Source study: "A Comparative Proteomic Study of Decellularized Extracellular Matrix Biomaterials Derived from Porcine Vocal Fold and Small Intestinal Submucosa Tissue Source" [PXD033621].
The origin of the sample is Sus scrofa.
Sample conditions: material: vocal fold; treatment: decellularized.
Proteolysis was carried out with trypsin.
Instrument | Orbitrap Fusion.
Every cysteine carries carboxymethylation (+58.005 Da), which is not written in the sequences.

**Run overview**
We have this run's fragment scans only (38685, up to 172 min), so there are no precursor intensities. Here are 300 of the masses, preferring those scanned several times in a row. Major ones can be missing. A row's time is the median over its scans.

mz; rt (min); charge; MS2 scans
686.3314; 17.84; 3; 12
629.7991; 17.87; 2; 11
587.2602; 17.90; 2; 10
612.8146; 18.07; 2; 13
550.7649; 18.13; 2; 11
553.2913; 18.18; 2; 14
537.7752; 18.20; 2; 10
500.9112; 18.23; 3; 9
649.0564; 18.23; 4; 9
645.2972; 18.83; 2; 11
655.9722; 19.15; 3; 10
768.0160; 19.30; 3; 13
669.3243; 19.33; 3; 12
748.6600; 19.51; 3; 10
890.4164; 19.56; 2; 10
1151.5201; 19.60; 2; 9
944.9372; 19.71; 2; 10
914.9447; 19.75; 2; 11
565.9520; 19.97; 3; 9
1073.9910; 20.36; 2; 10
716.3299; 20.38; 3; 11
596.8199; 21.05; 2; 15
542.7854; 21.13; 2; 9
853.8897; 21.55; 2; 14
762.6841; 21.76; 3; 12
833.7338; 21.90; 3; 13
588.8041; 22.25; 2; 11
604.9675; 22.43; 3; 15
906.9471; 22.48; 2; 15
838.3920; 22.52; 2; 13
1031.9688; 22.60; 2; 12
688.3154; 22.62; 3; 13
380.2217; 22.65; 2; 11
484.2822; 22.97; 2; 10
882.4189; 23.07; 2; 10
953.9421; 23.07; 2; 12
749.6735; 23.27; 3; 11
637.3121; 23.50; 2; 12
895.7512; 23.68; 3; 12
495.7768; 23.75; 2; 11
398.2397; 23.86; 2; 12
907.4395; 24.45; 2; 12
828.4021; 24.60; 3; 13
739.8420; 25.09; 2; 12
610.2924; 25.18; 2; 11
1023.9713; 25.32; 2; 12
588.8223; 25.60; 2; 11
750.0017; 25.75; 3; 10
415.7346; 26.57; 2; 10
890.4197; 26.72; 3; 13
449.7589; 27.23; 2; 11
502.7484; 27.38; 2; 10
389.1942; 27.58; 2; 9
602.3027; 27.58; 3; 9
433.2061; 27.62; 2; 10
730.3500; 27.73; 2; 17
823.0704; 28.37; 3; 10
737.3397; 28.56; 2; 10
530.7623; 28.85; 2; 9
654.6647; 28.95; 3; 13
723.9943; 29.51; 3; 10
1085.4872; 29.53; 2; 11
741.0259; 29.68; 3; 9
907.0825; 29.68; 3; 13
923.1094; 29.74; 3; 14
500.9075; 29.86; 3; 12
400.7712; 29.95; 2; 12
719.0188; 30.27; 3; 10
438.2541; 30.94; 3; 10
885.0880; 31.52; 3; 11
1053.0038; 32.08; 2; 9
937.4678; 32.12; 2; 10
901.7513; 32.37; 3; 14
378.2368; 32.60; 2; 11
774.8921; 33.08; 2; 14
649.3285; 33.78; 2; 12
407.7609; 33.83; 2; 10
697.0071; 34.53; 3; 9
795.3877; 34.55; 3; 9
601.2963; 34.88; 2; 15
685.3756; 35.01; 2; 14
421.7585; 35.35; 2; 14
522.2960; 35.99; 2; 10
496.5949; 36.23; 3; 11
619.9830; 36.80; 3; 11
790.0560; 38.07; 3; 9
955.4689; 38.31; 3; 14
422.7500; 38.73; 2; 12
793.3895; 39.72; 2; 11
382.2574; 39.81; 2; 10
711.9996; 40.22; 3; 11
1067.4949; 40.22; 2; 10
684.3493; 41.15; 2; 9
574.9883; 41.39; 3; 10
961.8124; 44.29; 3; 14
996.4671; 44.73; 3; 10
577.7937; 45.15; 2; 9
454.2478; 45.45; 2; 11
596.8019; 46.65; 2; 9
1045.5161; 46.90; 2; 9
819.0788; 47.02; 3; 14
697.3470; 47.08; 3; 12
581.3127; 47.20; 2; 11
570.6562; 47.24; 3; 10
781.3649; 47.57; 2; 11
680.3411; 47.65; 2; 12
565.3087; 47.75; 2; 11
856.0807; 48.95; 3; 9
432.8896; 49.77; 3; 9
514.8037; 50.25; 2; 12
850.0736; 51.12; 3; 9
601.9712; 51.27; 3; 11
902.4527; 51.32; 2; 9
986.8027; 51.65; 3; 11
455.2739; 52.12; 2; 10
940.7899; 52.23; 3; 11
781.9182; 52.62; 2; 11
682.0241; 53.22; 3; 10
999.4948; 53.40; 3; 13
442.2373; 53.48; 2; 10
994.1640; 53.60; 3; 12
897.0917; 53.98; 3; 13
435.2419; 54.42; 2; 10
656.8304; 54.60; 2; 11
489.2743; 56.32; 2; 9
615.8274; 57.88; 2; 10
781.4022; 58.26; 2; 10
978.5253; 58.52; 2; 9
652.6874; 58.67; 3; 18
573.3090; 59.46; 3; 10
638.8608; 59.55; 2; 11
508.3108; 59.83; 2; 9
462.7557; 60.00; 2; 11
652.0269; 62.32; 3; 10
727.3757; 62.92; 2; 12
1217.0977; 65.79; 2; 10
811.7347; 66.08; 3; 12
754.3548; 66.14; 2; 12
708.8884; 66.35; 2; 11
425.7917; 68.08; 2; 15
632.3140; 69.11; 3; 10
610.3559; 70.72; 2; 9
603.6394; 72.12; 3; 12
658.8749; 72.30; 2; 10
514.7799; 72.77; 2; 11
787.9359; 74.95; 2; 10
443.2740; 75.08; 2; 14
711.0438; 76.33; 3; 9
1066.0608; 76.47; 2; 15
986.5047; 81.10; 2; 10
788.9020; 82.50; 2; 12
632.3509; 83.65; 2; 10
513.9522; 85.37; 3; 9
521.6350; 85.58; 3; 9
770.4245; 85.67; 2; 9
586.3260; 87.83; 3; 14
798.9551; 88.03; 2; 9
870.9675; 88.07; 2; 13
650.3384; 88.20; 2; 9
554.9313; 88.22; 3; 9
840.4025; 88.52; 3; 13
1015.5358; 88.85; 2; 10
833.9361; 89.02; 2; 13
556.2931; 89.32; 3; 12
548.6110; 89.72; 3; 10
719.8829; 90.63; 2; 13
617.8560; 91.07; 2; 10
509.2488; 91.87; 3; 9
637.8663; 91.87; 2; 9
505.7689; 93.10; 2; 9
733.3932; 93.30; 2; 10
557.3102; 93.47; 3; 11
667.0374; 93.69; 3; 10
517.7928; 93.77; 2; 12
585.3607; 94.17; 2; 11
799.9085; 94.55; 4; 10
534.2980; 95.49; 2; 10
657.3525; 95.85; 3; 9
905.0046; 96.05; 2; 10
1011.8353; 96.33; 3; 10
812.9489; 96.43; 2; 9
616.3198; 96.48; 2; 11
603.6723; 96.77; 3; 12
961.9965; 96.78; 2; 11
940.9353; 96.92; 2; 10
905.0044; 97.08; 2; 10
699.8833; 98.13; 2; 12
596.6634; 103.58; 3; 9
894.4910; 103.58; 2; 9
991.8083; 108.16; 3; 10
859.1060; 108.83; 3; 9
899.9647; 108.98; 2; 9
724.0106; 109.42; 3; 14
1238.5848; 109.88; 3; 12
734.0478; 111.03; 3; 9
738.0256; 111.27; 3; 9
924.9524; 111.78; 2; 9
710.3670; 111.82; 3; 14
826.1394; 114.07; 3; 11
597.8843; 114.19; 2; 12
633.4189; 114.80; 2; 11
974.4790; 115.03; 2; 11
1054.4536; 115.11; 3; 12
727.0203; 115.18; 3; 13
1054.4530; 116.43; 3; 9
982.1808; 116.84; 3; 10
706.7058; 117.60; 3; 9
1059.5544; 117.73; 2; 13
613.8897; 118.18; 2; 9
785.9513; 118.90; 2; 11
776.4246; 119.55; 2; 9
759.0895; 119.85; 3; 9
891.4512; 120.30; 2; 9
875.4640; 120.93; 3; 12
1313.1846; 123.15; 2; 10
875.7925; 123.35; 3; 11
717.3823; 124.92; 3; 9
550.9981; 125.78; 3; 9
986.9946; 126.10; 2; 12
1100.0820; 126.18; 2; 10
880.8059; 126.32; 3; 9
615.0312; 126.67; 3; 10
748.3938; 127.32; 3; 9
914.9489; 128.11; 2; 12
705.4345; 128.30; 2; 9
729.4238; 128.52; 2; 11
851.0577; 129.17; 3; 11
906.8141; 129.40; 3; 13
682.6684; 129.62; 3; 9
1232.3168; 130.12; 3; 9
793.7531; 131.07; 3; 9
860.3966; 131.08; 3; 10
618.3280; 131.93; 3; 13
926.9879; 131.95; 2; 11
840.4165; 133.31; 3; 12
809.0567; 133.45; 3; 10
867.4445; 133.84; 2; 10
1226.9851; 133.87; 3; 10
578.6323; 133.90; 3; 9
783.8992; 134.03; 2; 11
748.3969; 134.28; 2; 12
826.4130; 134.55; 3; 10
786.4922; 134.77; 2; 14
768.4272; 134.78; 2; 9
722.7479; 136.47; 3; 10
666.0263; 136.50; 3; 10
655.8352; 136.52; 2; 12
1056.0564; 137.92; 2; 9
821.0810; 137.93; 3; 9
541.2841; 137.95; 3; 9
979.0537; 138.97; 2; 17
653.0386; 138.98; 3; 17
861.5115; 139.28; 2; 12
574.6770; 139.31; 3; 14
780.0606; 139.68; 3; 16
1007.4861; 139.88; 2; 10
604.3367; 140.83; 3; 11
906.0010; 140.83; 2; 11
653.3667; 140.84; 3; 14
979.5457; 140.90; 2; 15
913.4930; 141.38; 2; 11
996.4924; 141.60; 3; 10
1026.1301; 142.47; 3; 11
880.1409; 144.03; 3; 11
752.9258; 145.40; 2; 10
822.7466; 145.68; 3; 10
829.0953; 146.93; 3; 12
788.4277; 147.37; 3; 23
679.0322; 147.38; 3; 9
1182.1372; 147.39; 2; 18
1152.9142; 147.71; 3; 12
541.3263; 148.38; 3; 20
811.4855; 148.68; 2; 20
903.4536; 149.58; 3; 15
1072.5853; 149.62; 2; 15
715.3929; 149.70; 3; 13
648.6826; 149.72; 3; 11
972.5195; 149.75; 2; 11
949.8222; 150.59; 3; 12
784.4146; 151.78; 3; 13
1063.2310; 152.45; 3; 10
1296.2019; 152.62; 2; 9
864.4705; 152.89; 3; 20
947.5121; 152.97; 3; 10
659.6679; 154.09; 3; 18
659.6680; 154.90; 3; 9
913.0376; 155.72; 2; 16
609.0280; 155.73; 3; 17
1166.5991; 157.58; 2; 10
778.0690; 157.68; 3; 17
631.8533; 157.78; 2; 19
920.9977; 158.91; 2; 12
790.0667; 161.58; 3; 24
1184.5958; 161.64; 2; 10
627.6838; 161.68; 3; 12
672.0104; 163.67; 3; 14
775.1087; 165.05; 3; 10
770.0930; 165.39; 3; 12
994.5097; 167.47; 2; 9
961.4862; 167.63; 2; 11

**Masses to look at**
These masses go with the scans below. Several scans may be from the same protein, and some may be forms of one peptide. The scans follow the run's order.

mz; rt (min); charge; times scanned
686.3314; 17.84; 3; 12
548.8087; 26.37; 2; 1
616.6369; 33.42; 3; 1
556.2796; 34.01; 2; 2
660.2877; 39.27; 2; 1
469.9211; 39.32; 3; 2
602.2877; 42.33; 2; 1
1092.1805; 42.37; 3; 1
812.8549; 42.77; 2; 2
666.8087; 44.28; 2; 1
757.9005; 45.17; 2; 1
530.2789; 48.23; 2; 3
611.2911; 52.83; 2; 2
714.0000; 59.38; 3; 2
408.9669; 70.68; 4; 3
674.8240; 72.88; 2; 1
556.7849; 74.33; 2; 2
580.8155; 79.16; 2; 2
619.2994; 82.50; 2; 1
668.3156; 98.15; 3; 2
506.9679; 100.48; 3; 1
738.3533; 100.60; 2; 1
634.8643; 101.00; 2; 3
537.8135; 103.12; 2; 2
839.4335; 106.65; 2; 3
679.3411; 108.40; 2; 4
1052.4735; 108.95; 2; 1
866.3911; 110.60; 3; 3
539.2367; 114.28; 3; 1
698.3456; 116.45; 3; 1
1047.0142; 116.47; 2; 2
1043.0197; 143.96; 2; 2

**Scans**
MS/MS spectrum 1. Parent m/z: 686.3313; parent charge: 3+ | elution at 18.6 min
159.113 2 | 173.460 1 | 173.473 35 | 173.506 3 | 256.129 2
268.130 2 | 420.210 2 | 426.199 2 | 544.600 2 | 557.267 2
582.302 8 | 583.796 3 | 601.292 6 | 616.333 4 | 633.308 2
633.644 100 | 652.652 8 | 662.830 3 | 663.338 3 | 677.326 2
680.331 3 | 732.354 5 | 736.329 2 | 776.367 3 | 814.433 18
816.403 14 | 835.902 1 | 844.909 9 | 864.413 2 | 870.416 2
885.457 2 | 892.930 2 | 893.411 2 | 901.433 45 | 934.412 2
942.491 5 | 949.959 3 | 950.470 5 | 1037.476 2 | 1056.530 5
Sequence: unidentified

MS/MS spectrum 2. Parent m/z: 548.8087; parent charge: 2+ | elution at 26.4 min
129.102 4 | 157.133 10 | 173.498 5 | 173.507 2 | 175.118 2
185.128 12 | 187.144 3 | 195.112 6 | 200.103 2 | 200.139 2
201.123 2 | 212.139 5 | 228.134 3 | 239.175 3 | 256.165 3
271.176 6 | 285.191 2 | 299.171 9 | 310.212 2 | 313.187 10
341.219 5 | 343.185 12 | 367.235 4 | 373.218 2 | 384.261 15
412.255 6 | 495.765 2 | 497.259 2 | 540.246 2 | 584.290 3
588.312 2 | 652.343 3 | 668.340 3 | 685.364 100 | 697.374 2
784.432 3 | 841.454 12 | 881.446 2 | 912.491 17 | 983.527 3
Sequence: LAAGVPNTPTR
Match confidence: secure, 99%
Protein: Integrin beta (ITGB4, A0A8D0UQH9)
Fragment assignments: 175.118 (y1+), 373.218 (y3+), 588.312 (y5+), 685.364 (y6+), 343.185 (y6++), 784.432 (y7+), 841.454 (y8+), 912.491 (y9+), 983.527 (y10+), 185.128 (b2+), 256.165 (b3+), 313.187 (b4+), 412.255 (b5+), 668.340 (y6-NH3+), 157.133 (a2+), 285.191 (a4+), 384.261 (a5+), 200.103 (int(AAG)), 228.134 (int(AGV)), 299.171 (int(AAGV))

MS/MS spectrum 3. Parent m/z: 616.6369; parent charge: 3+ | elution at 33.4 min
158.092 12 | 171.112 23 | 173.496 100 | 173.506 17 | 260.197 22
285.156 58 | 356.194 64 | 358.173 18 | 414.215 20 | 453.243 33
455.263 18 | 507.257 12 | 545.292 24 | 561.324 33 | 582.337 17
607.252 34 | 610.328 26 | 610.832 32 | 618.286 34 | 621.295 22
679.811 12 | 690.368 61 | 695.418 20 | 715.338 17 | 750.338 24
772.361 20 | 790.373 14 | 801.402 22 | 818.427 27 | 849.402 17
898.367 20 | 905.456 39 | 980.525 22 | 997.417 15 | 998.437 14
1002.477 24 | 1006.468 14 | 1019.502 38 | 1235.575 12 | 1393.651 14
Sequence: AVNAVGTSENSQESDVIK
Match confidence: secure, 99%
Protein: Myomesin 2 (MYOM2, A0A8D1E6J6)
Fragment assignments: 260.197 (y2+), 561.324 (y5+), 690.368 (y6+), 818.427 (y7+), 905.456 (y8+), 1019.502 (y9+), 1235.575 (y11+), 618.286 (y11++), 1393.651 (y13+), 171.112 (b2+), 285.156 (b3+), 356.194 (b4+), 455.263 (b5+), 801.402 (y7-NH3+), 1002.477 (y9-NH3+)

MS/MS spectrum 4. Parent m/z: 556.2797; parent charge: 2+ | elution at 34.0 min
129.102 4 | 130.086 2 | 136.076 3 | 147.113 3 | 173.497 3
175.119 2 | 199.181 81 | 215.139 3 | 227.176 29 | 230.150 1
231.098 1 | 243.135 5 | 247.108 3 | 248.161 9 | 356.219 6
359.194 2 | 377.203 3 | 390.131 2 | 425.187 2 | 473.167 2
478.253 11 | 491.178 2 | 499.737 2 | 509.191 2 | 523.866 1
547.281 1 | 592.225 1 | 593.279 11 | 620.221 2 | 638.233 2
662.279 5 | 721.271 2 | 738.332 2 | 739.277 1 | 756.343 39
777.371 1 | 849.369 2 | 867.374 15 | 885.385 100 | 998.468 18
Sequence: LLEYDTETK
Match confidence: secure, 99%
Protein: Adipocyte plasma membrane-associated protein (APMAP, A0A287A6K7)
Fragment assignments: 147.113 (y1+), 248.161 (y2+), 377.203 (y3+), 478.253 (y4+), 593.279 (y5+), 756.343 (y6+), 885.385 (y7+), 998.468 (y8+), 499.737 (y8++), 227.176 (b2+), 356.219 (b3+), 129.102 (y1-H2O+), 130.086 (y1-NH3+), 230.150 (y2-H2O+), 359.194 (y3-H2O+), 738.332 (y6-H2O+), 867.374 (y7-H2O+), 199.181 (a2+), 547.281 (p-H2O++), 215.139 (int(LE-CO)), 231.098 (int(TE)), 243.135 (int(LE)), 509.191 (int(EYDT)), 136.076 (imm Y)

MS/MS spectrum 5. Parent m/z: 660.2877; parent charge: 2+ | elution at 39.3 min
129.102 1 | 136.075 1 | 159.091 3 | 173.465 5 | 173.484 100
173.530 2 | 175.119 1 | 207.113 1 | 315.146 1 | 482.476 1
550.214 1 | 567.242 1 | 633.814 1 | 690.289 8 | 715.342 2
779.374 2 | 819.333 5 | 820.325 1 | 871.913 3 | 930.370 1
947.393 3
Sequence: VSWQEPQCER
Match confidence: secure, 99%
Protein: Integrin beta (ITGB4, A0A8D0UQH9)
Fragment assignments: 175.119 (y1+), 690.289 (y5+), 819.333 (y6+), 947.393 (y7+), 567.242 (y8++), 930.370 (y7-NH3+), 159.091 (imm W)

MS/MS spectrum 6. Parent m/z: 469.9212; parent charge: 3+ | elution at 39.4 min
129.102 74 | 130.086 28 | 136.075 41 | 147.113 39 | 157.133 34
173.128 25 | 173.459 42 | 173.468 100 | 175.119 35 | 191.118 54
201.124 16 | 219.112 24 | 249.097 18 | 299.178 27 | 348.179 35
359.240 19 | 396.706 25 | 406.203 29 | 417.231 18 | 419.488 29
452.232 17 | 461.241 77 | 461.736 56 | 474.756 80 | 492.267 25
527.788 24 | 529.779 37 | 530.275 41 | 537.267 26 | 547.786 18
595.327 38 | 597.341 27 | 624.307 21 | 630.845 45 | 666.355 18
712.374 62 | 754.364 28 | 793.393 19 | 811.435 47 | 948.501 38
Sequence: FALQHVDTHALR
Match confidence: secure, 99%
Protein: Myomesin 2 (MYOM2, A0A8D1E6J6)
Fragment assignments: 175.119 (y1+), 359.240 (y3+), 597.341 (y5+), 299.178 (y5++), 712.374 (y6+), 811.435 (y7+), 948.501 (y8+), 474.756 (y8++), 595.327 (y10++), 630.845 (y11++), 219.112 (b2+), 406.203 (b7++), 348.179 (y6-NH3++), 529.779 (y9-H2O++), 530.275 (y9-NH3++), 793.393 (b7-H2O+), 191.118 (a2+)

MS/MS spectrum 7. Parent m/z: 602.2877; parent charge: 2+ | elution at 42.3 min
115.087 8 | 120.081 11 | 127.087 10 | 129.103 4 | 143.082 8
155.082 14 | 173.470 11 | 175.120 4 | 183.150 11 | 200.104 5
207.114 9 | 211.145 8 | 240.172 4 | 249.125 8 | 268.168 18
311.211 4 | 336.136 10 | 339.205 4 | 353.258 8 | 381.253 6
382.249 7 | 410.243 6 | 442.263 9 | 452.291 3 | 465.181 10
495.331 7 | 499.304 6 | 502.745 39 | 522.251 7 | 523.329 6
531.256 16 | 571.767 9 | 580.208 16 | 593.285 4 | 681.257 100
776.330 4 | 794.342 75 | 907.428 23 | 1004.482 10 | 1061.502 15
Sequence: AAGPLLTDECR
Match confidence: secure, 99%
Protein: O-acetyl-ADP-ribose deacetylase MACROD1 (A0A480L5M1)
Fragment assignments: 175.120 (y1+), 336.136 (y2+), 465.181 (y3+), 580.208 (y4+), 681.257 (y5+), 794.342 (y6+), 907.428 (y7+), 1004.482 (y8+), 502.745 (y8++), 1061.502 (y9+), 531.256 (y9++), 143.082 (b2+), 200.104 (b3+), 410.243 (b5+), 523.329 (b6+), 776.330 (y6-H2O+), 522.251 (y9-H2O++), 115.087 (a2+), 382.249 (a5+), 495.331 (a6+), 593.285 (p-H2O++), 127.087 (int(GP-CO)), 155.082 (int(GP)), 183.150 (int(PL-CO)), 211.145 (int(PL)), 268.168 (int(GPL)), 339.205 (int(AGPL)), 381.253 (int(GPLL))

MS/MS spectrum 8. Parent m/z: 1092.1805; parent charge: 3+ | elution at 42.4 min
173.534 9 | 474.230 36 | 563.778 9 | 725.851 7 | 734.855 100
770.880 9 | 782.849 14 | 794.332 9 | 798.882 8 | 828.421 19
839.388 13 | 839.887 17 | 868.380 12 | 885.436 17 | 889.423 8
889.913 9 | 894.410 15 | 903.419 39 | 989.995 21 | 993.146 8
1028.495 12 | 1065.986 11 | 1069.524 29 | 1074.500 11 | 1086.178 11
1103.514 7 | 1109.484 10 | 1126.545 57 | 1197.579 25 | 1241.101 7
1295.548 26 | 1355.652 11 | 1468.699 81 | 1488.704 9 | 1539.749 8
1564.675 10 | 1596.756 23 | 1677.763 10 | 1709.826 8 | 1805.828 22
Sequence: not identified

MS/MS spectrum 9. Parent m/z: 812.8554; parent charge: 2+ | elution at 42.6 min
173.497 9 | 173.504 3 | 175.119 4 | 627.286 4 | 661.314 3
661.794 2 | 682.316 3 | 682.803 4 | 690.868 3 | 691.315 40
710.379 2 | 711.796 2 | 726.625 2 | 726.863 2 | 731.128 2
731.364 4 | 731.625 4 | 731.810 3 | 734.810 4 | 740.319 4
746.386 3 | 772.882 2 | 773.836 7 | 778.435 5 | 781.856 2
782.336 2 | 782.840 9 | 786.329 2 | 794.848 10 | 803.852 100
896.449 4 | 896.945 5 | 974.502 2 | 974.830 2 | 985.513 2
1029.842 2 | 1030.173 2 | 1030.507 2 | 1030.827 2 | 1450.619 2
Sequence: no confident match

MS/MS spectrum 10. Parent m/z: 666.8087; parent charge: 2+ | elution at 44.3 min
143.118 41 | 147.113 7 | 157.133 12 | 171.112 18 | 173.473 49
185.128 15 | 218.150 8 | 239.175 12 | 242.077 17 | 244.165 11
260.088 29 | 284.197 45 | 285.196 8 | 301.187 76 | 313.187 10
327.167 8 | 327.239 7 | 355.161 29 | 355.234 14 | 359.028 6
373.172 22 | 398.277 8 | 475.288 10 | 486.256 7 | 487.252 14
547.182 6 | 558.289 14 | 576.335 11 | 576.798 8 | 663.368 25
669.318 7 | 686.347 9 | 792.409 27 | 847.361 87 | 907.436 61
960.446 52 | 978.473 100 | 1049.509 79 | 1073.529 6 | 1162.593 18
Sequence: DGSLICQAGEPGK
Match confidence: secure, 99%
Protein: Myomesin 2 (MYOM2, A0A8D1E6J6)
Fragment assignments: 147.113 (y1+), 301.187 (y3+), 487.252 (y5+), 558.289 (y6+), 686.347 (y7+), 847.361 (y8+), 960.446 (y9+), 1073.529 (y10+), 260.088 (b3+), 373.172 (b4+), 486.256 (b5+), 669.318 (y7-NH3+), 242.077 (b3-H2O+), 355.161 (b4-H2O+)
Probable co-eluting peptide: GILAADESTGSIAK, 2+, precursor 666.85. Ions: 171.112 (b2+), 218.150 (y2+), 284.197 (b3+), 355.234 (b4+), 475.288 (y5+), 576.335 (y6+), 663.368 (y7+), 792.409 (y8+), 907.436 (y9+), 978.473 (y10+), 1049.509 (y11+), 1162.593 (y12+)

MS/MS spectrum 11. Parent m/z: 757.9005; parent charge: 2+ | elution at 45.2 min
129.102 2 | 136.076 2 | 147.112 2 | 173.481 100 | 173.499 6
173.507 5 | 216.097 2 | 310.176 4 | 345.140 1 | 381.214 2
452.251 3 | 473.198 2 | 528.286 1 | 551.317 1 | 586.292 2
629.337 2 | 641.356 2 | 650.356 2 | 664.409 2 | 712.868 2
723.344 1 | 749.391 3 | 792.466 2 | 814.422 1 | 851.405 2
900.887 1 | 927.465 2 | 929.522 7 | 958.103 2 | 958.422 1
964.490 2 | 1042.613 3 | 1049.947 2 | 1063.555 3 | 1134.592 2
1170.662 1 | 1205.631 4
Sequence: TNEQIHQLVAAYK
Match confidence: secure, 99%
Protein: Annexin (A0A8D0RSK3)
Fragment assignments: 147.112 (y1+), 310.176 (y2+), 381.214 (y3+), 452.251 (y4+), 551.317 (y5+), 664.409 (y6+), 792.466 (y7+), 929.522 (y8+), 1042.613 (y9+), 1170.662 (y10+), 650.356 (y11++), 216.097 (b2+), 345.140 (b3+), 473.198 (b4+), 586.292 (b5+), 723.344 (b6+), 851.405 (b7+), 964.490 (b8+), 1063.555 (b9+), 1134.592 (b10+), 1205.631 (b11+), 129.102 (y1-H2O+), 641.356 (y11-H2O++), 749.391 (p-NH3++), 136.076 (imm Y)

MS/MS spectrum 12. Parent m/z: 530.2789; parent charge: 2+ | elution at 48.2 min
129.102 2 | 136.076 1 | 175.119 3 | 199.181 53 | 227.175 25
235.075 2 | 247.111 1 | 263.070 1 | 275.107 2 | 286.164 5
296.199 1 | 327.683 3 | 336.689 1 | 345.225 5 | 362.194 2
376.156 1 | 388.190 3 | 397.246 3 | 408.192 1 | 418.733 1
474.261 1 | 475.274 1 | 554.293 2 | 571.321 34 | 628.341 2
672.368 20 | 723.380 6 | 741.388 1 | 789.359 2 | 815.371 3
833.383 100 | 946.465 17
Sequence: ILCTPEGIR
Match confidence: secure, 99%
Protein: Myomesin 2 (MYOM2, A0A8D1E6J6)
Fragment assignments: 175.119 (y1+), 345.225 (y3+), 571.321 (y5+), 286.164 (y5++), 672.368 (y6+), 336.689 (y6++), 833.383 (y7+), 946.465 (y8+), 227.175 (b2+), 388.190 (b3+), 554.293 (y5-NH3+), 327.683 (y6-H2O++), 815.371 (y7-H2O+), 408.192 (y7-H2O++), 199.181 (a2+), 235.075 (int(CT-CO)), 247.111 (int(LC-CO)), 263.070 (int(CT)), 275.107 (int(LC)), 376.156 (int(LCT))

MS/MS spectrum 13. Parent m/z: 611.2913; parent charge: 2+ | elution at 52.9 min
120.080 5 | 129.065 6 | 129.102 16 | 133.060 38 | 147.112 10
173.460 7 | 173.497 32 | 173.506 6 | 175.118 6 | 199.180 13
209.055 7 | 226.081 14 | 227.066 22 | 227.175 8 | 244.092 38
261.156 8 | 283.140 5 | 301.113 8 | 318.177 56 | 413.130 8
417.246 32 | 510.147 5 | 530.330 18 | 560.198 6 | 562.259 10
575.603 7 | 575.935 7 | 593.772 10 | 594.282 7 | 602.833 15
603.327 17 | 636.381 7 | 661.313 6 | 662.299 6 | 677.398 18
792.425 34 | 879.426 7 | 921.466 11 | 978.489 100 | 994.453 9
Sequence: DQGEDFLVGNK
Match confidence: secure, 99%
Protein: Glutathione S-transferase (LOC100510917, A0A8D1KF14)
Fragment assignments: 147.112 (y1+), 261.156 (y2+), 318.177 (y3+), 417.246 (y4+), 530.330 (y5+), 677.398 (y6+), 792.425 (y7+), 921.466 (y8+), 978.489 (y9+), 244.092 (b2+), 301.113 (b3+), 129.102 (y1-H2O+), 226.081 (b2-H2O+), 227.066 (b2-NH3+), 413.130 (b4-NH3+), 120.080 (imm F)

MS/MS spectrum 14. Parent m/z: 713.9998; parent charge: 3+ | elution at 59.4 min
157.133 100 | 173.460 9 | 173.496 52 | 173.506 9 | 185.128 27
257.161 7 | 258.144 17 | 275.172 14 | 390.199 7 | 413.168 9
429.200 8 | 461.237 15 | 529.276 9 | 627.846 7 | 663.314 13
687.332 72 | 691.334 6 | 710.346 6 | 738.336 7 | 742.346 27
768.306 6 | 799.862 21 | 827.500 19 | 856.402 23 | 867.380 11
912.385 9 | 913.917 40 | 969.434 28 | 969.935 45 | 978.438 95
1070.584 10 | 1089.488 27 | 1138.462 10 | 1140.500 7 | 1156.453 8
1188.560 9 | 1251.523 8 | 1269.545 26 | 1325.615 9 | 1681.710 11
Sequence: AIEDLDGTHVCQLPEADQK
Match confidence: secure, 99%
Protein: Integrin beta (ITGB4, A0A8D0UQH9)
Fragment assignments: 275.172 (y2+), 390.199 (y3+), 461.237 (y4+), 687.332 (y6+), 1089.488 (y9+), 1188.560 (y10+), 1325.615 (y11+), 663.314 (y11++), 742.346 (y13++), 799.862 (y14++), 856.402 (y15++), 913.917 (y16++), 978.438 (y17++), 185.128 (b2+), 429.200 (b4+), 257.161 (y2-H2O+), 258.144 (y2-NH3+), 969.434 (y17-H2O++), 157.133 (a2+), 413.168 (int(PEAD)), 969.935 (y17-H2O++ M+1)

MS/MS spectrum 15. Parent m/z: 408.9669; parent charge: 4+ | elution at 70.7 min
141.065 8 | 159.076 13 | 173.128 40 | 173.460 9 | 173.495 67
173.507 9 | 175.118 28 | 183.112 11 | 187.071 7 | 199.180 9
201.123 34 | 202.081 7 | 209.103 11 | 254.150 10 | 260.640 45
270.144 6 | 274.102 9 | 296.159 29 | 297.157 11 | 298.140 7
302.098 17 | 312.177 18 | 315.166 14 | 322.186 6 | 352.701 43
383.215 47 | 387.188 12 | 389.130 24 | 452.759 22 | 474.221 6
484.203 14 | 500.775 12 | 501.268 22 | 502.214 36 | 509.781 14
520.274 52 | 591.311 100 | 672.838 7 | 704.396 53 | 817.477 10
Sequence: LSADDLNSLIAHAHR
Match confidence: secure, 99%
Protein: MICOS complex subunit MIC60 (A0A481C5P1)
Fragment assignments: 175.118 (y1+), 312.177 (y2+), 383.215 (y3+), 520.274 (y4+), 260.640 (y4++), 591.311 (y5+), 296.159 (y5++), 704.396 (y6+), 352.701 (y6++), 817.477 (y7+), 452.759 (y8++), 509.781 (y9++), 201.123 (b2+), 387.188 (b4+), 502.214 (b5+), 500.775 (y9-H2O++), 501.268 (y9-NH3++), 672.838 (y12-NH3++), 183.112 (b2-H2O+), 254.150 (b3-H2O+), 484.203 (b5-H2O+), 173.128 (a2+), 474.221 (a5+), 141.065 (int(SA-H2O)), 159.076 (int(SA)), 187.071 (int(AD)), 202.081 (int(NS)), 209.103 (int(AH)), 274.102 (int(SAD)), 297.157 (int(LNS-H2O)), 302.098 (int(ADD)), 315.166 (int(LNS)), 322.186 (int(IAH)), 389.130 (int(SADD))

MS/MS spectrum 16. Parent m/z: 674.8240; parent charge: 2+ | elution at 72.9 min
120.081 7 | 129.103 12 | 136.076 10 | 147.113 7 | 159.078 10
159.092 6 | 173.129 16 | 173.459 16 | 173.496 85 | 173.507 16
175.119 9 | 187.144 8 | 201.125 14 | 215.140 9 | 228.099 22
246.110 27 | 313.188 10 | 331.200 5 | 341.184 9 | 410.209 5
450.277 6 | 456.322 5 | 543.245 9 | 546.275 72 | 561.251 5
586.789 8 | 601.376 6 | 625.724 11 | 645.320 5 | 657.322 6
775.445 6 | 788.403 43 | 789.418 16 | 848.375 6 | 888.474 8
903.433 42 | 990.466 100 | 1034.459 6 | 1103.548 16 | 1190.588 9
Sequence: TGSLSDLEPCLR
Match confidence: secure, 99%
Protein: Integrin beta (ITGB4, A0A8D0UQH9)
Fragment assignments: 175.119 (y1+), 546.275 (y4+), 788.403 (y6+), 903.433 (y7+), 990.466 (y8+), 1103.548 (y9+), 1190.588 (y10+), 159.078 (b2+), 246.110 (b3+), 561.251 (b6+), 586.789 (y10-H2O++), 228.099 (b3-H2O+), 341.184 (b4-H2O+), 543.245 (b6-H2O+), 173.129 (int(SL-CO)), 201.125 (int(SL))

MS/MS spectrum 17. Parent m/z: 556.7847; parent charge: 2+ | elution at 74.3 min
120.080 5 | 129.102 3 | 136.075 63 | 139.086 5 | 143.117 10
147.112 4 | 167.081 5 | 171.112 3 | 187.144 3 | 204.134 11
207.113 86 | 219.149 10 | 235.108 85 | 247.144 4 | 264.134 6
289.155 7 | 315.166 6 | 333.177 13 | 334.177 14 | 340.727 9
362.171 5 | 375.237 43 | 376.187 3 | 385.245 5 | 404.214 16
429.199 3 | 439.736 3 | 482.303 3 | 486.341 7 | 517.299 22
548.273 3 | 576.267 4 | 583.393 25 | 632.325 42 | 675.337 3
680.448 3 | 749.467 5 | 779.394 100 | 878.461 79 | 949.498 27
Sequence: YAVFDLAEGK
Match confidence: secure, 99%
Protein: Myomesin 2 (MYOM2, A0A8D1E6J6)
Fragment assignments: 147.112 (y1+), 204.134 (y2+), 333.177 (y3+), 404.214 (y4+), 517.299 (y5+), 632.325 (y6+), 779.394 (y7+), 878.461 (y8+), 439.736 (y8++), 949.498 (y9+), 235.108 (b2+), 334.177 (b3+), 129.102 (y1-H2O+), 315.166 (y3-H2O+), 207.113 (a2+), 548.273 (p-NH3++), 143.117 (int(AV-CO)), 171.112 (int(AV)), 219.149 (int(VF-CO)), 247.144 (int(VF)), 362.171 (int(VFD)), 376.187 (int(FDL)), 429.199 (int(DLAE)), 120.080 (imm F), 136.075 (imm Y)

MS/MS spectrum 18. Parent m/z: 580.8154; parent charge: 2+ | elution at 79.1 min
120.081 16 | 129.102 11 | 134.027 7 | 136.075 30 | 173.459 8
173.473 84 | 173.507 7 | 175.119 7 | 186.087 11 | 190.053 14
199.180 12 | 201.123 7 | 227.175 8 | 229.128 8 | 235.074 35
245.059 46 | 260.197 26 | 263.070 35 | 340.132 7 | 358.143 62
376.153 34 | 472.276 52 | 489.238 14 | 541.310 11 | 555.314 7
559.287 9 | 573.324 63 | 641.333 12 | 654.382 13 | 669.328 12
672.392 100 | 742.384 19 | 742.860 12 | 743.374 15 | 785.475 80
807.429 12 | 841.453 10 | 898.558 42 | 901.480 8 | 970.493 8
Sequence: CTLLVTPDLK
Match confidence: secure, 99%
Protein: Myomesin 2 (MYOM2, A0A8D1E6J6)
Fragment assignments: 260.197 (y2+), 472.276 (y4+), 573.324 (y5+), 672.392 (y6+), 785.475 (y7+), 898.558 (y8+), 263.070 (b2+), 376.153 (b3+), 489.238 (b4+), 129.102 (y1-H2O+), 555.314 (y5-H2O+), 654.382 (y6-H2O+), 245.059 (b2-H2O+), 358.143 (b3-H2O+), 134.027 (a1+), 235.074 (a2+), 199.180 (int(LL-CO)), 201.123 (int(VT)), 227.175 (int(LL))

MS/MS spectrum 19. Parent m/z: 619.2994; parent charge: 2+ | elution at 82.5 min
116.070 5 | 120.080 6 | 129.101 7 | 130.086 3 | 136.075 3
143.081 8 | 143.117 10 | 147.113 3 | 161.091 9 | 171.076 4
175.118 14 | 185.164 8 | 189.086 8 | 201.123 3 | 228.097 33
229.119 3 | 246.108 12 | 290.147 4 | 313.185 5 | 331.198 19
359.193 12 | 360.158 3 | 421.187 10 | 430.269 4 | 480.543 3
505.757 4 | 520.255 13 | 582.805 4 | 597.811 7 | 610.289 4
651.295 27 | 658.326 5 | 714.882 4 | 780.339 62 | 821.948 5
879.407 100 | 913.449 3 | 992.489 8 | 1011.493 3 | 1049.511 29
Sequence: STGIVEMVMDR
Match confidence: secure, 99%
Protein: Myomesin 2 (MYOM2, A0A8D1E6J6)
Fragment assignments: 175.118 (y1+), 290.147 (y2+), 421.187 (y3+), 520.255 (y4+), 651.295 (y5+), 780.339 (y6+), 879.407 (y7+), 992.489 (y8+), 1049.511 (y9+), 189.086 (b2+), 246.108 (b3+), 359.193 (b4+), 171.076 (b2-H2O+), 228.097 (b3-H2O+), 161.091 (a2+), 331.198 (a4+), 610.289 (p-H2O++), 201.123 (int(VE-CO)), 229.119 (int(VE)), 360.158 (int(VEM))

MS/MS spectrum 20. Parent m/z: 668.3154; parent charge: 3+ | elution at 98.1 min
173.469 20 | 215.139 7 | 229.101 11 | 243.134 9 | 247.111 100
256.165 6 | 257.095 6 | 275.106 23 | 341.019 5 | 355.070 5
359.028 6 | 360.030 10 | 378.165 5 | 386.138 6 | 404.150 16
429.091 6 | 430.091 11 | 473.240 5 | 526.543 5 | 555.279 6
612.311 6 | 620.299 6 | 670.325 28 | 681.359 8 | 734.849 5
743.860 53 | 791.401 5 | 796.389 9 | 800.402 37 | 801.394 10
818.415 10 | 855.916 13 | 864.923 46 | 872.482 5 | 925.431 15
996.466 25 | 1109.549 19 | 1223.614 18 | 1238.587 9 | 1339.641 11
Sequence: CLELFTELAEDKENYK
Match confidence: secure, 99%
Protein: Heat shock protein HSP 90-alpha (HSP90AA1, O02705)
Fragment assignments: 681.359 (y5+), 796.389 (y6+), 925.431 (y7+), 996.466 (y8+), 1109.549 (y9+), 555.279 (y9++), 1238.587 (y10+), 1339.641 (y11+), 670.325 (y11++), 743.860 (y12++), 800.402 (y13++), 864.923 (y14++), 275.106 (b2+), 404.150 (b3+), 734.849 (y12-H2O++), 791.401 (y13-H2O++), 855.916 (y14-H2O++), 257.095 (b2-H2O+), 386.138 (b3-H2O+), 247.111 (a2+), 215.139 (int(LE-CO)), 243.134 (int(LE)), 378.165 (int(FTE))

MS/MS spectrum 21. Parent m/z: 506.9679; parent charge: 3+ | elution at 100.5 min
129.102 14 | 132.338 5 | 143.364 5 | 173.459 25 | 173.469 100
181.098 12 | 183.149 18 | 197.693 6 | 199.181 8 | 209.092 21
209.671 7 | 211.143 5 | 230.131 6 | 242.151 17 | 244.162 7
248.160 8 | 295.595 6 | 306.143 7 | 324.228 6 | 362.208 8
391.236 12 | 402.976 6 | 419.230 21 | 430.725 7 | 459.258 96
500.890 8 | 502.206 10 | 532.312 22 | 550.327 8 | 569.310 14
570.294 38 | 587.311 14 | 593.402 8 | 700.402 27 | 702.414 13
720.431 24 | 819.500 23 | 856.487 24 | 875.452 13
Sequence: EPPLLLGVLQPNTK
Match confidence: secure, 99%
Protein: Adipocyte plasma membrane-associated protein (APMAP, A0A287A6K7)
Fragment assignments: 248.160 (y2+), 362.208 (y3+), 459.258 (y4+), 230.131 (y4++), 587.311 (y5+), 700.402 (y6+), 856.487 (y8+), 550.327 (b5+), 720.431 (b7+), 819.500 (b8+), 129.102 (y1-H2O+), 569.310 (y5-H2O+), 570.294 (y5-NH3+), 391.236 (y7-H2O++), 209.092 (b2-H2O+), 306.143 (b3-H2O+), 419.230 (b4-H2O+), 532.312 (b5-H2O+), 702.414 (b7-H2O+), 183.149 (int(PL-CO)), 211.143 (int(PL)), 242.151 (int(LQ)), 324.228 (int(PLL)), 593.402 (int(PLLLGV))

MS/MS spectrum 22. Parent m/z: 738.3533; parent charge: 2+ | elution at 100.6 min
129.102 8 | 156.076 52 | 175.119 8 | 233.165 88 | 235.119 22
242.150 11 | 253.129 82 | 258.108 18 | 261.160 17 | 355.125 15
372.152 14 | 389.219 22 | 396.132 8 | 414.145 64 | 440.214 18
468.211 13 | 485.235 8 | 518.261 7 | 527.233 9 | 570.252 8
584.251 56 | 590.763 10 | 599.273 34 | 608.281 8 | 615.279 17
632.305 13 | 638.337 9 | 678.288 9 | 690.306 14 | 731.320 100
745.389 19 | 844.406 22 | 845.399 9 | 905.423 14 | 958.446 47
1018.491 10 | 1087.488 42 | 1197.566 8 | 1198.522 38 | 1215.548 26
Sequence: unidentified

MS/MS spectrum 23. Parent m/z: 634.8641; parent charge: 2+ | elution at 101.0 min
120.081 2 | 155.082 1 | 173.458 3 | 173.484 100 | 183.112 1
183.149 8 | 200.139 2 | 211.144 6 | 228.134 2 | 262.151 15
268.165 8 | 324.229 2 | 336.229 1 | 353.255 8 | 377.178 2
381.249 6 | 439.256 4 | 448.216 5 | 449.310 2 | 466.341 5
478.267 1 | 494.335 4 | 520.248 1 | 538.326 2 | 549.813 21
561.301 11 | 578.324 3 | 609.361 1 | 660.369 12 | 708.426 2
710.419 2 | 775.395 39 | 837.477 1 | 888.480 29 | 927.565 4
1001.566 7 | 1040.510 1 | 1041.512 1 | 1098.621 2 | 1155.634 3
Sequence: LGPLLDVLADSR
Match confidence: secure, 99%
Protein: Mannosyl-oligosaccharide glucosidase (MOGS, K7N7E7)
Fragment assignments: 262.151 (y2+), 377.178 (y3+), 448.216 (y4+), 561.301 (y5+), 660.369 (y6+), 775.395 (y7+), 888.480 (y8+), 1001.566 (y9+), 1098.621 (y10+), 549.813 (y10++), 1155.634 (y11+), 578.324 (y11++), 268.165 (b3+), 381.249 (b4+), 494.335 (b5+), 609.361 (b6+), 708.426 (b7+), 353.255 (a4+), 466.341 (a5+), 155.082 (int(GP)), 183.149 (int(PL-CO)), 211.144 (int(PL)), 324.229 (int(PLL)), 439.256 (int(PLLD)), 538.326 (int(PLLDV))

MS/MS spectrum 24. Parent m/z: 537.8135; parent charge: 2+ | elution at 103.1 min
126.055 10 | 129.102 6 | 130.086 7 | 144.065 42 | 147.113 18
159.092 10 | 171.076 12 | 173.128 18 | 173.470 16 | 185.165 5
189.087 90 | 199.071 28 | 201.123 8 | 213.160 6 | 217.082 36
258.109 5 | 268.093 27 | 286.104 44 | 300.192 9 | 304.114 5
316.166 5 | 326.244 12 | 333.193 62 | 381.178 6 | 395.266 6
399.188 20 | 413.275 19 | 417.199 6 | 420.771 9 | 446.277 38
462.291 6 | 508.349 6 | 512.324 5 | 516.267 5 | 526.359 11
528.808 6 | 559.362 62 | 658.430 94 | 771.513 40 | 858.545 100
Sequence: DTSLVLLWK
Match confidence: secure, 99%
Protein: Myomesin 2 (MYOM2, A0A8D1E6J6)
Fragment assignments: 147.113 (y1+), 333.193 (y2+), 446.277 (y3+), 559.362 (y4+), 658.430 (y5+), 771.513 (y6+), 858.545 (y7+), 217.082 (b2+), 304.114 (b3+), 417.199 (b4+), 516.267 (b5+), 129.102 (y1-H2O+), 130.086 (y1-NH3+), 316.166 (y2-NH3+), 420.771 (y7-H2O++), 199.071 (b2-H2O+), 286.104 (b3-H2O+), 399.188 (b4-H2O+), 189.087 (a2+), 528.808 (p-H2O++), 173.128 (int(SL-CO)), 185.165 (int(LV-CO)), 201.123 (int(SL)), 213.160 (int(LV)), 300.192 (int(SLV)), 326.244 (int(LVL)), 413.275 (int(SLVL)), 512.324 (int(VLLW)), 159.092 (imm W)

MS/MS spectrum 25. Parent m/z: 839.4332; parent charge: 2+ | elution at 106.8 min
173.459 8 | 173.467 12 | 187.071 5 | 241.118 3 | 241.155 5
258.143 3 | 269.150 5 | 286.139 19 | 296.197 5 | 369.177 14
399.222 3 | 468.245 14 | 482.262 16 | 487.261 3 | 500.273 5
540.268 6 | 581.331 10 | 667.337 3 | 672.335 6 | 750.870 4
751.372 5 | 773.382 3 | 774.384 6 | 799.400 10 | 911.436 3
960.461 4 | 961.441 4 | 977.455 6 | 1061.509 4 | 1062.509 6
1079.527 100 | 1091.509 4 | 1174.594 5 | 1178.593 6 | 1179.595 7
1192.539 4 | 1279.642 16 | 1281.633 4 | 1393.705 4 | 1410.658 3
Sequence: DAVITVPAFFNQAER
Match confidence: probable, 90%
Protein: Hypoxia up-regulated protein 1 (HYOU1_tv1, K9IWD4)
Fragment assignments: 911.436 (y7+), 1079.527 (y9+), 540.268 (y9++), 1178.593 (y10+), 1279.642 (y11+), 187.071 (b2+), 286.139 (b3+), 399.222 (b4+), 500.273 (b5+), 1061.509 (y9-H2O+), 1062.509 (y9-NH3+), 482.262 (b5-H2O+), 581.331 (b6-H2O+), 258.143 (a3+), 1179.595 (y10+ M+1)

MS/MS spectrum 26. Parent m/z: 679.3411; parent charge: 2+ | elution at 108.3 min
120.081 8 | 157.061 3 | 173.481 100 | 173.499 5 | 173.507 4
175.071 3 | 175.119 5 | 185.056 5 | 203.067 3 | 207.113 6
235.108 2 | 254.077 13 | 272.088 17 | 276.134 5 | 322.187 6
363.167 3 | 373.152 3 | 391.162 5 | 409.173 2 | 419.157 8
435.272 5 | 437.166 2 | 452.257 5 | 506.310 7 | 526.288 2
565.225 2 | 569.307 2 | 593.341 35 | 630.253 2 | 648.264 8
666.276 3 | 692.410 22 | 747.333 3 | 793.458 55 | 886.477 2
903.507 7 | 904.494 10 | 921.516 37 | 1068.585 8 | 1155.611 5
Sequence: unknown

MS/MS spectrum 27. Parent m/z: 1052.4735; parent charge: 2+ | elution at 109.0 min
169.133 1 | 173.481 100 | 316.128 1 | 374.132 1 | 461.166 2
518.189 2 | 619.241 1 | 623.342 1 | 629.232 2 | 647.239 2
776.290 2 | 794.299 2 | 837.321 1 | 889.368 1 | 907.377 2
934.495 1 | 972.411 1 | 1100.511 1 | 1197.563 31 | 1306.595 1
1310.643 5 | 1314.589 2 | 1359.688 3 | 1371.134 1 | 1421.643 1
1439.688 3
Sequence: EFDSWELPSSSTDFDLTK
Match confidence: probable, 90%
Protein: Protein phosphatase 1 regulatory subunit 3A (PPP1R3A, A0A8D2BJC8)
Fragment assignments: 623.342 (y5+), 1100.511 (y10+), 1197.563 (y11+), 1310.643 (y12+), 1439.688 (y13+), 794.299 (b6+), 907.377 (b7+), 374.132 (b3-H2O+), 461.166 (b4-H2O+), 776.290 (b6-H2O+), 889.368 (b7-H2O+), 518.189 (int(DSWE))

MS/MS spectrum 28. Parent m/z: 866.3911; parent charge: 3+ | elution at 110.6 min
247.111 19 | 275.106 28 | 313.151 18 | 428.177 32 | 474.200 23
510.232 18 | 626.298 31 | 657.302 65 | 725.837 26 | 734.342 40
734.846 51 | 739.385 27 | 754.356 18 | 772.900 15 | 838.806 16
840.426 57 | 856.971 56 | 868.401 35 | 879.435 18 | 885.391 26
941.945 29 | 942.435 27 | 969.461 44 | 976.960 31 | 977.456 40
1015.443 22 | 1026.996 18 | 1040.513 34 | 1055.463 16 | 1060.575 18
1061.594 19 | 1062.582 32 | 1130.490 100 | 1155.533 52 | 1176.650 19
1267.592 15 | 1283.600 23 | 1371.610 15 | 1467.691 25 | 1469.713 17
Sequence: GSIHDFPNFDPSQDAETLYNAMK
Match confidence: secure, 99%
Protein: Annexin (A0A8D0RSK3)
Fragment assignments: 626.298 (y5+), 739.385 (y6+), 840.426 (y7+), 969.461 (y8+), 1040.513 (y9+), 1155.533 (y10+), 1283.600 (y11+), 1467.691 (y13+), 734.342 (y13++), 510.232 (b5+), 657.302 (b6+), 754.356 (b7+), 868.401 (b8+), 1130.490 (b10+), 725.837 (y13-NH3++), 313.151 (int(PSQ)), 428.177 (int(DPSQ)), 474.200 (int(DFPN)), 734.846 (y13++ M+1)

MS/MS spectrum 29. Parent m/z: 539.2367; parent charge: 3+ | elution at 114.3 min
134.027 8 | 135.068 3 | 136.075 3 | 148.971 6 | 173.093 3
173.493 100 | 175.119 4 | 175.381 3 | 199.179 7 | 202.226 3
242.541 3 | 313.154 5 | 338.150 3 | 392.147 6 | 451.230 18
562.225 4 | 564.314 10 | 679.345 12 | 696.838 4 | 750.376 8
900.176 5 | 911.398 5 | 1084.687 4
Sequence: AEFEDLCADLFER
Match confidence: secure, 99%
Protein: Hypoxia up-regulated protein 1 (HYOU1_tv1, K9IWD4)
Fragment assignments: 175.119 (y1+), 451.230 (y3+), 564.314 (y4+), 679.345 (y5+), 750.376 (y6+), 911.398 (y7+), 173.093 (a2+), 392.147 (int(FED))

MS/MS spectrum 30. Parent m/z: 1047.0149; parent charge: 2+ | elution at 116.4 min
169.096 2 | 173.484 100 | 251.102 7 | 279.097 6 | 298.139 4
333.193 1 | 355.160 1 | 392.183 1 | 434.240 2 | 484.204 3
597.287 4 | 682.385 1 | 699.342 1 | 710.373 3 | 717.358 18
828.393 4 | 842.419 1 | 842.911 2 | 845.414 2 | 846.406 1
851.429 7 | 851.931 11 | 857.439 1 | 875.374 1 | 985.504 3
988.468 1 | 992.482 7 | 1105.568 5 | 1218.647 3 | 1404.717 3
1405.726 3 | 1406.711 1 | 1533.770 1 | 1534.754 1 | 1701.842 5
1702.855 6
Sequence: DYIPAEGELLFQPGETWK
Match confidence: secure, 99%
Protein: Integrin beta (ITGB4, A0A8D0UQH9)
Fragment assignments: 333.193 (y2+), 434.240 (y3+), 717.358 (y6+), 845.414 (y7+), 992.482 (y8+), 1105.568 (y9+), 1218.647 (y10+), 1404.717 (y12+), 1533.770 (y13+), 1701.842 (y15+), 851.429 (y15++), 279.097 (b2+), 392.183 (b3+), 875.374 (b8+), 988.468 (b9+), 699.342 (y6-H2O+), 828.393 (y7-NH3+), 842.419 (y15-H2O++), 842.911 (y15-NH3++), 251.102 (a2+), 298.139 (int(PAE)), 355.160 (int(PAEG)), 484.204 (int(PAEGE)), 597.287 (int(PAEGEL)), 851.931 (y15++ M+1), 1405.726 (y12+ M+1), 1702.855 (y15+ M+1)

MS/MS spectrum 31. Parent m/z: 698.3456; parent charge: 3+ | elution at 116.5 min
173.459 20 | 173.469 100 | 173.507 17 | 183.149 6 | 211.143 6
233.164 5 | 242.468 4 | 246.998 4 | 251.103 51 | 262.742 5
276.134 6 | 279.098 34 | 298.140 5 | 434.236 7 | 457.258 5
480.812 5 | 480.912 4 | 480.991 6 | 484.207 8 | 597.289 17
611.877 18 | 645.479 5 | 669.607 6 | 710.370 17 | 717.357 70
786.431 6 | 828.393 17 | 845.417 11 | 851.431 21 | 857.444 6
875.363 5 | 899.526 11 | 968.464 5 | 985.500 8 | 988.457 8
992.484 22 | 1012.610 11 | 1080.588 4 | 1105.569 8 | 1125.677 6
The same neutral mass as scan 30, at another charge and at about the same time. Recurring here: scan 30's b2+, b9+, y3+, y6+, y7+, y8+, y9+ and y15++.
Sequence: DYIPAEGELLFQPGETWK
Match confidence: probable, 90%
Protein: Integrin beta (ITGB4, A0A8D0UQH9)
Fragment assignments: 434.236 (y3+), 717.357 (y6+), 845.417 (y7+), 992.484 (y8+), 1105.569 (y9+), 851.431 (y15++), 279.098 (b2+), 988.457 (b9+), 828.393 (y7-NH3+), 251.103 (a2+), 183.149 (int(IP-CO)), 211.143 (int(IP)), 276.134 (int(FQ)), 298.140 (int(PAE)), 484.207 (int(PAEGE)), 597.289 (int(PAEGEL))

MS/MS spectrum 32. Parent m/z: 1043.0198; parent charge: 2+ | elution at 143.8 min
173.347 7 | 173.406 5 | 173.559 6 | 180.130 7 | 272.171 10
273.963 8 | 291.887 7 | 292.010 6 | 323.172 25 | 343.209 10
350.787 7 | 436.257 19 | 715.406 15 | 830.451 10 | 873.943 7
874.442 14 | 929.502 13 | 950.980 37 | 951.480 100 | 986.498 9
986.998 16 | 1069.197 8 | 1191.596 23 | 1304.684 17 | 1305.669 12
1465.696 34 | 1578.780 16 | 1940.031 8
Sequence: [Acetyl]-AAPGPALCLFDVDGTLTAPR
Match confidence: secure, 99%
Protein: Phosphomannomutase (A0A8D1AX36)
Fragment assignments: 272.171 (y2+), 343.209 (y3+), 715.406 (y7+), 929.502 (y9+), 1191.596 (y11+), 1304.684 (y12+), 1465.696 (y13+), 1578.780 (y14+), 873.943 (y16++), 950.980 (y18++), 986.498 (y19++), 323.172 (int(APGP)), 436.257 (int(PGPAL)), 874.442 (y16++ M+1), 986.998 (y19++ M+1)

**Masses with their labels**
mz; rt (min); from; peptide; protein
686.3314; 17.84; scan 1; no label; -
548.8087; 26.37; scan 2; LAAGVPNTPTR; ITGB4
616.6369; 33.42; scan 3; AVNAVGTSENSQESDVIK; MYOM2
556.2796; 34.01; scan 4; LLEYDTETK; APMAP
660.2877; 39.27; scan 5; VSWQEPQCER; ITGB4
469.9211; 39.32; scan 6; FALQHVDTHALR; MYOM2
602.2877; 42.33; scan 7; AAGPLLTDECR; O-acetyl-ADP-ribose deacetylase MACROD1 (A0A480L5M1)
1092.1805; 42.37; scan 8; no label; -
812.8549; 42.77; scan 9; no label; -
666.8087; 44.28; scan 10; DGSLICQAGEPGK; MYOM2
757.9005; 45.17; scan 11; TNEQIHQLVAAYK; Annexin (A0A8D0RSK3)
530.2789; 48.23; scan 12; ILCTPEGIR; MYOM2
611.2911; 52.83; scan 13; DQGEDFLVGNK; Glutathione S-transferase (A0A8D1KF14)
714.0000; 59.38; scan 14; AIEDLDGTHVCQLPEADQK; ITGB4
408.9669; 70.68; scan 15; LSADDLNSLIAHAHR; MICOS complex subunit MIC60 (A0A481C5P1)
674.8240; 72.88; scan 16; TGSLSDLEPCLR; ITGB4
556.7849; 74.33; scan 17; YAVFDLAEGK; MYOM2
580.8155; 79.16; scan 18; CTLLVTPDLK; MYOM2
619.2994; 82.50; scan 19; STGIVEMVMDR; MYOM2
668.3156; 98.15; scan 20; CLELFTELAEDKENYK; HSP90AA1
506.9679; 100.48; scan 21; EPPLLLGVLQPNTK; APMAP
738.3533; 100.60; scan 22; no label; -
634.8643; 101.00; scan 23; LGPLLDVLADSR; MOGS
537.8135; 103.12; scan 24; DTSLVLLWK; MYOM2
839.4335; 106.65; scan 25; DAVITVPAFFNQAER; Hypoxia up-regulated protein 1 (K9IWD4)
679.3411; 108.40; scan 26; no label; -
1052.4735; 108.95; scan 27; EFDSWELPSSSTDFDLTK; PPP1R3A
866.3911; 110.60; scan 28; GSIHDFPNFDPSQDAETLYNAMK; Annexin (A0A8D0RSK3)
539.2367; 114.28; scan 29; AEFEDLCADLFER; Hypoxia up-regulated protein 1 (K9IWD4)
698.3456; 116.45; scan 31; DYIPAEGELLFQPGETWK; ITGB4
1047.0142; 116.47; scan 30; DYIPAEGELLFQPGETWK; ITGB4
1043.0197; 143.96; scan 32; [Acetyl]-AAPGPALCLFDVDGTLTAPR; Phosphomannomutase (A0A8D1AX36)

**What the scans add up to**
- Scans 2, 5, 14, 16, 30 and 31: 5 peptides of Integrin beta (ITGB4, A0A8D0UQH9). These scans cover residues 414-432, 495-506, 1039-1056, 1569-1579 and 1592-1601 of its 1868 residues.
- Scans 3, 6, 10, 12, 17, 18, 19 and 24: 8 peptides of Myomesin 2 (MYOM2, A0A8D1E6J6). These scans cover residues 143-154, 212-224, 321-330, 592-601, 708-725, 848-856, 1091-1101 and 1262-1270 of its 1484 residues.
- Scans 4 and 21: 2 peptides of Adipocyte plasma membrane-associated protein (APMAP, A0A287A6K7). These scans cover residues 280-293 and 445-453 of its 622 residues.
- Scans 11 and 28: 2 peptides of Annexin (A0A8D0RSK3). These scans cover residues 15-37 and 126-138 of its 676 residues.
- Scans 25 and 29: 2 peptides of Hypoxia up-regulated protein 1 (HYOU1_tv1, K9IWD4). These scans cover residues 171-185 and 346-358 of its 998 residues.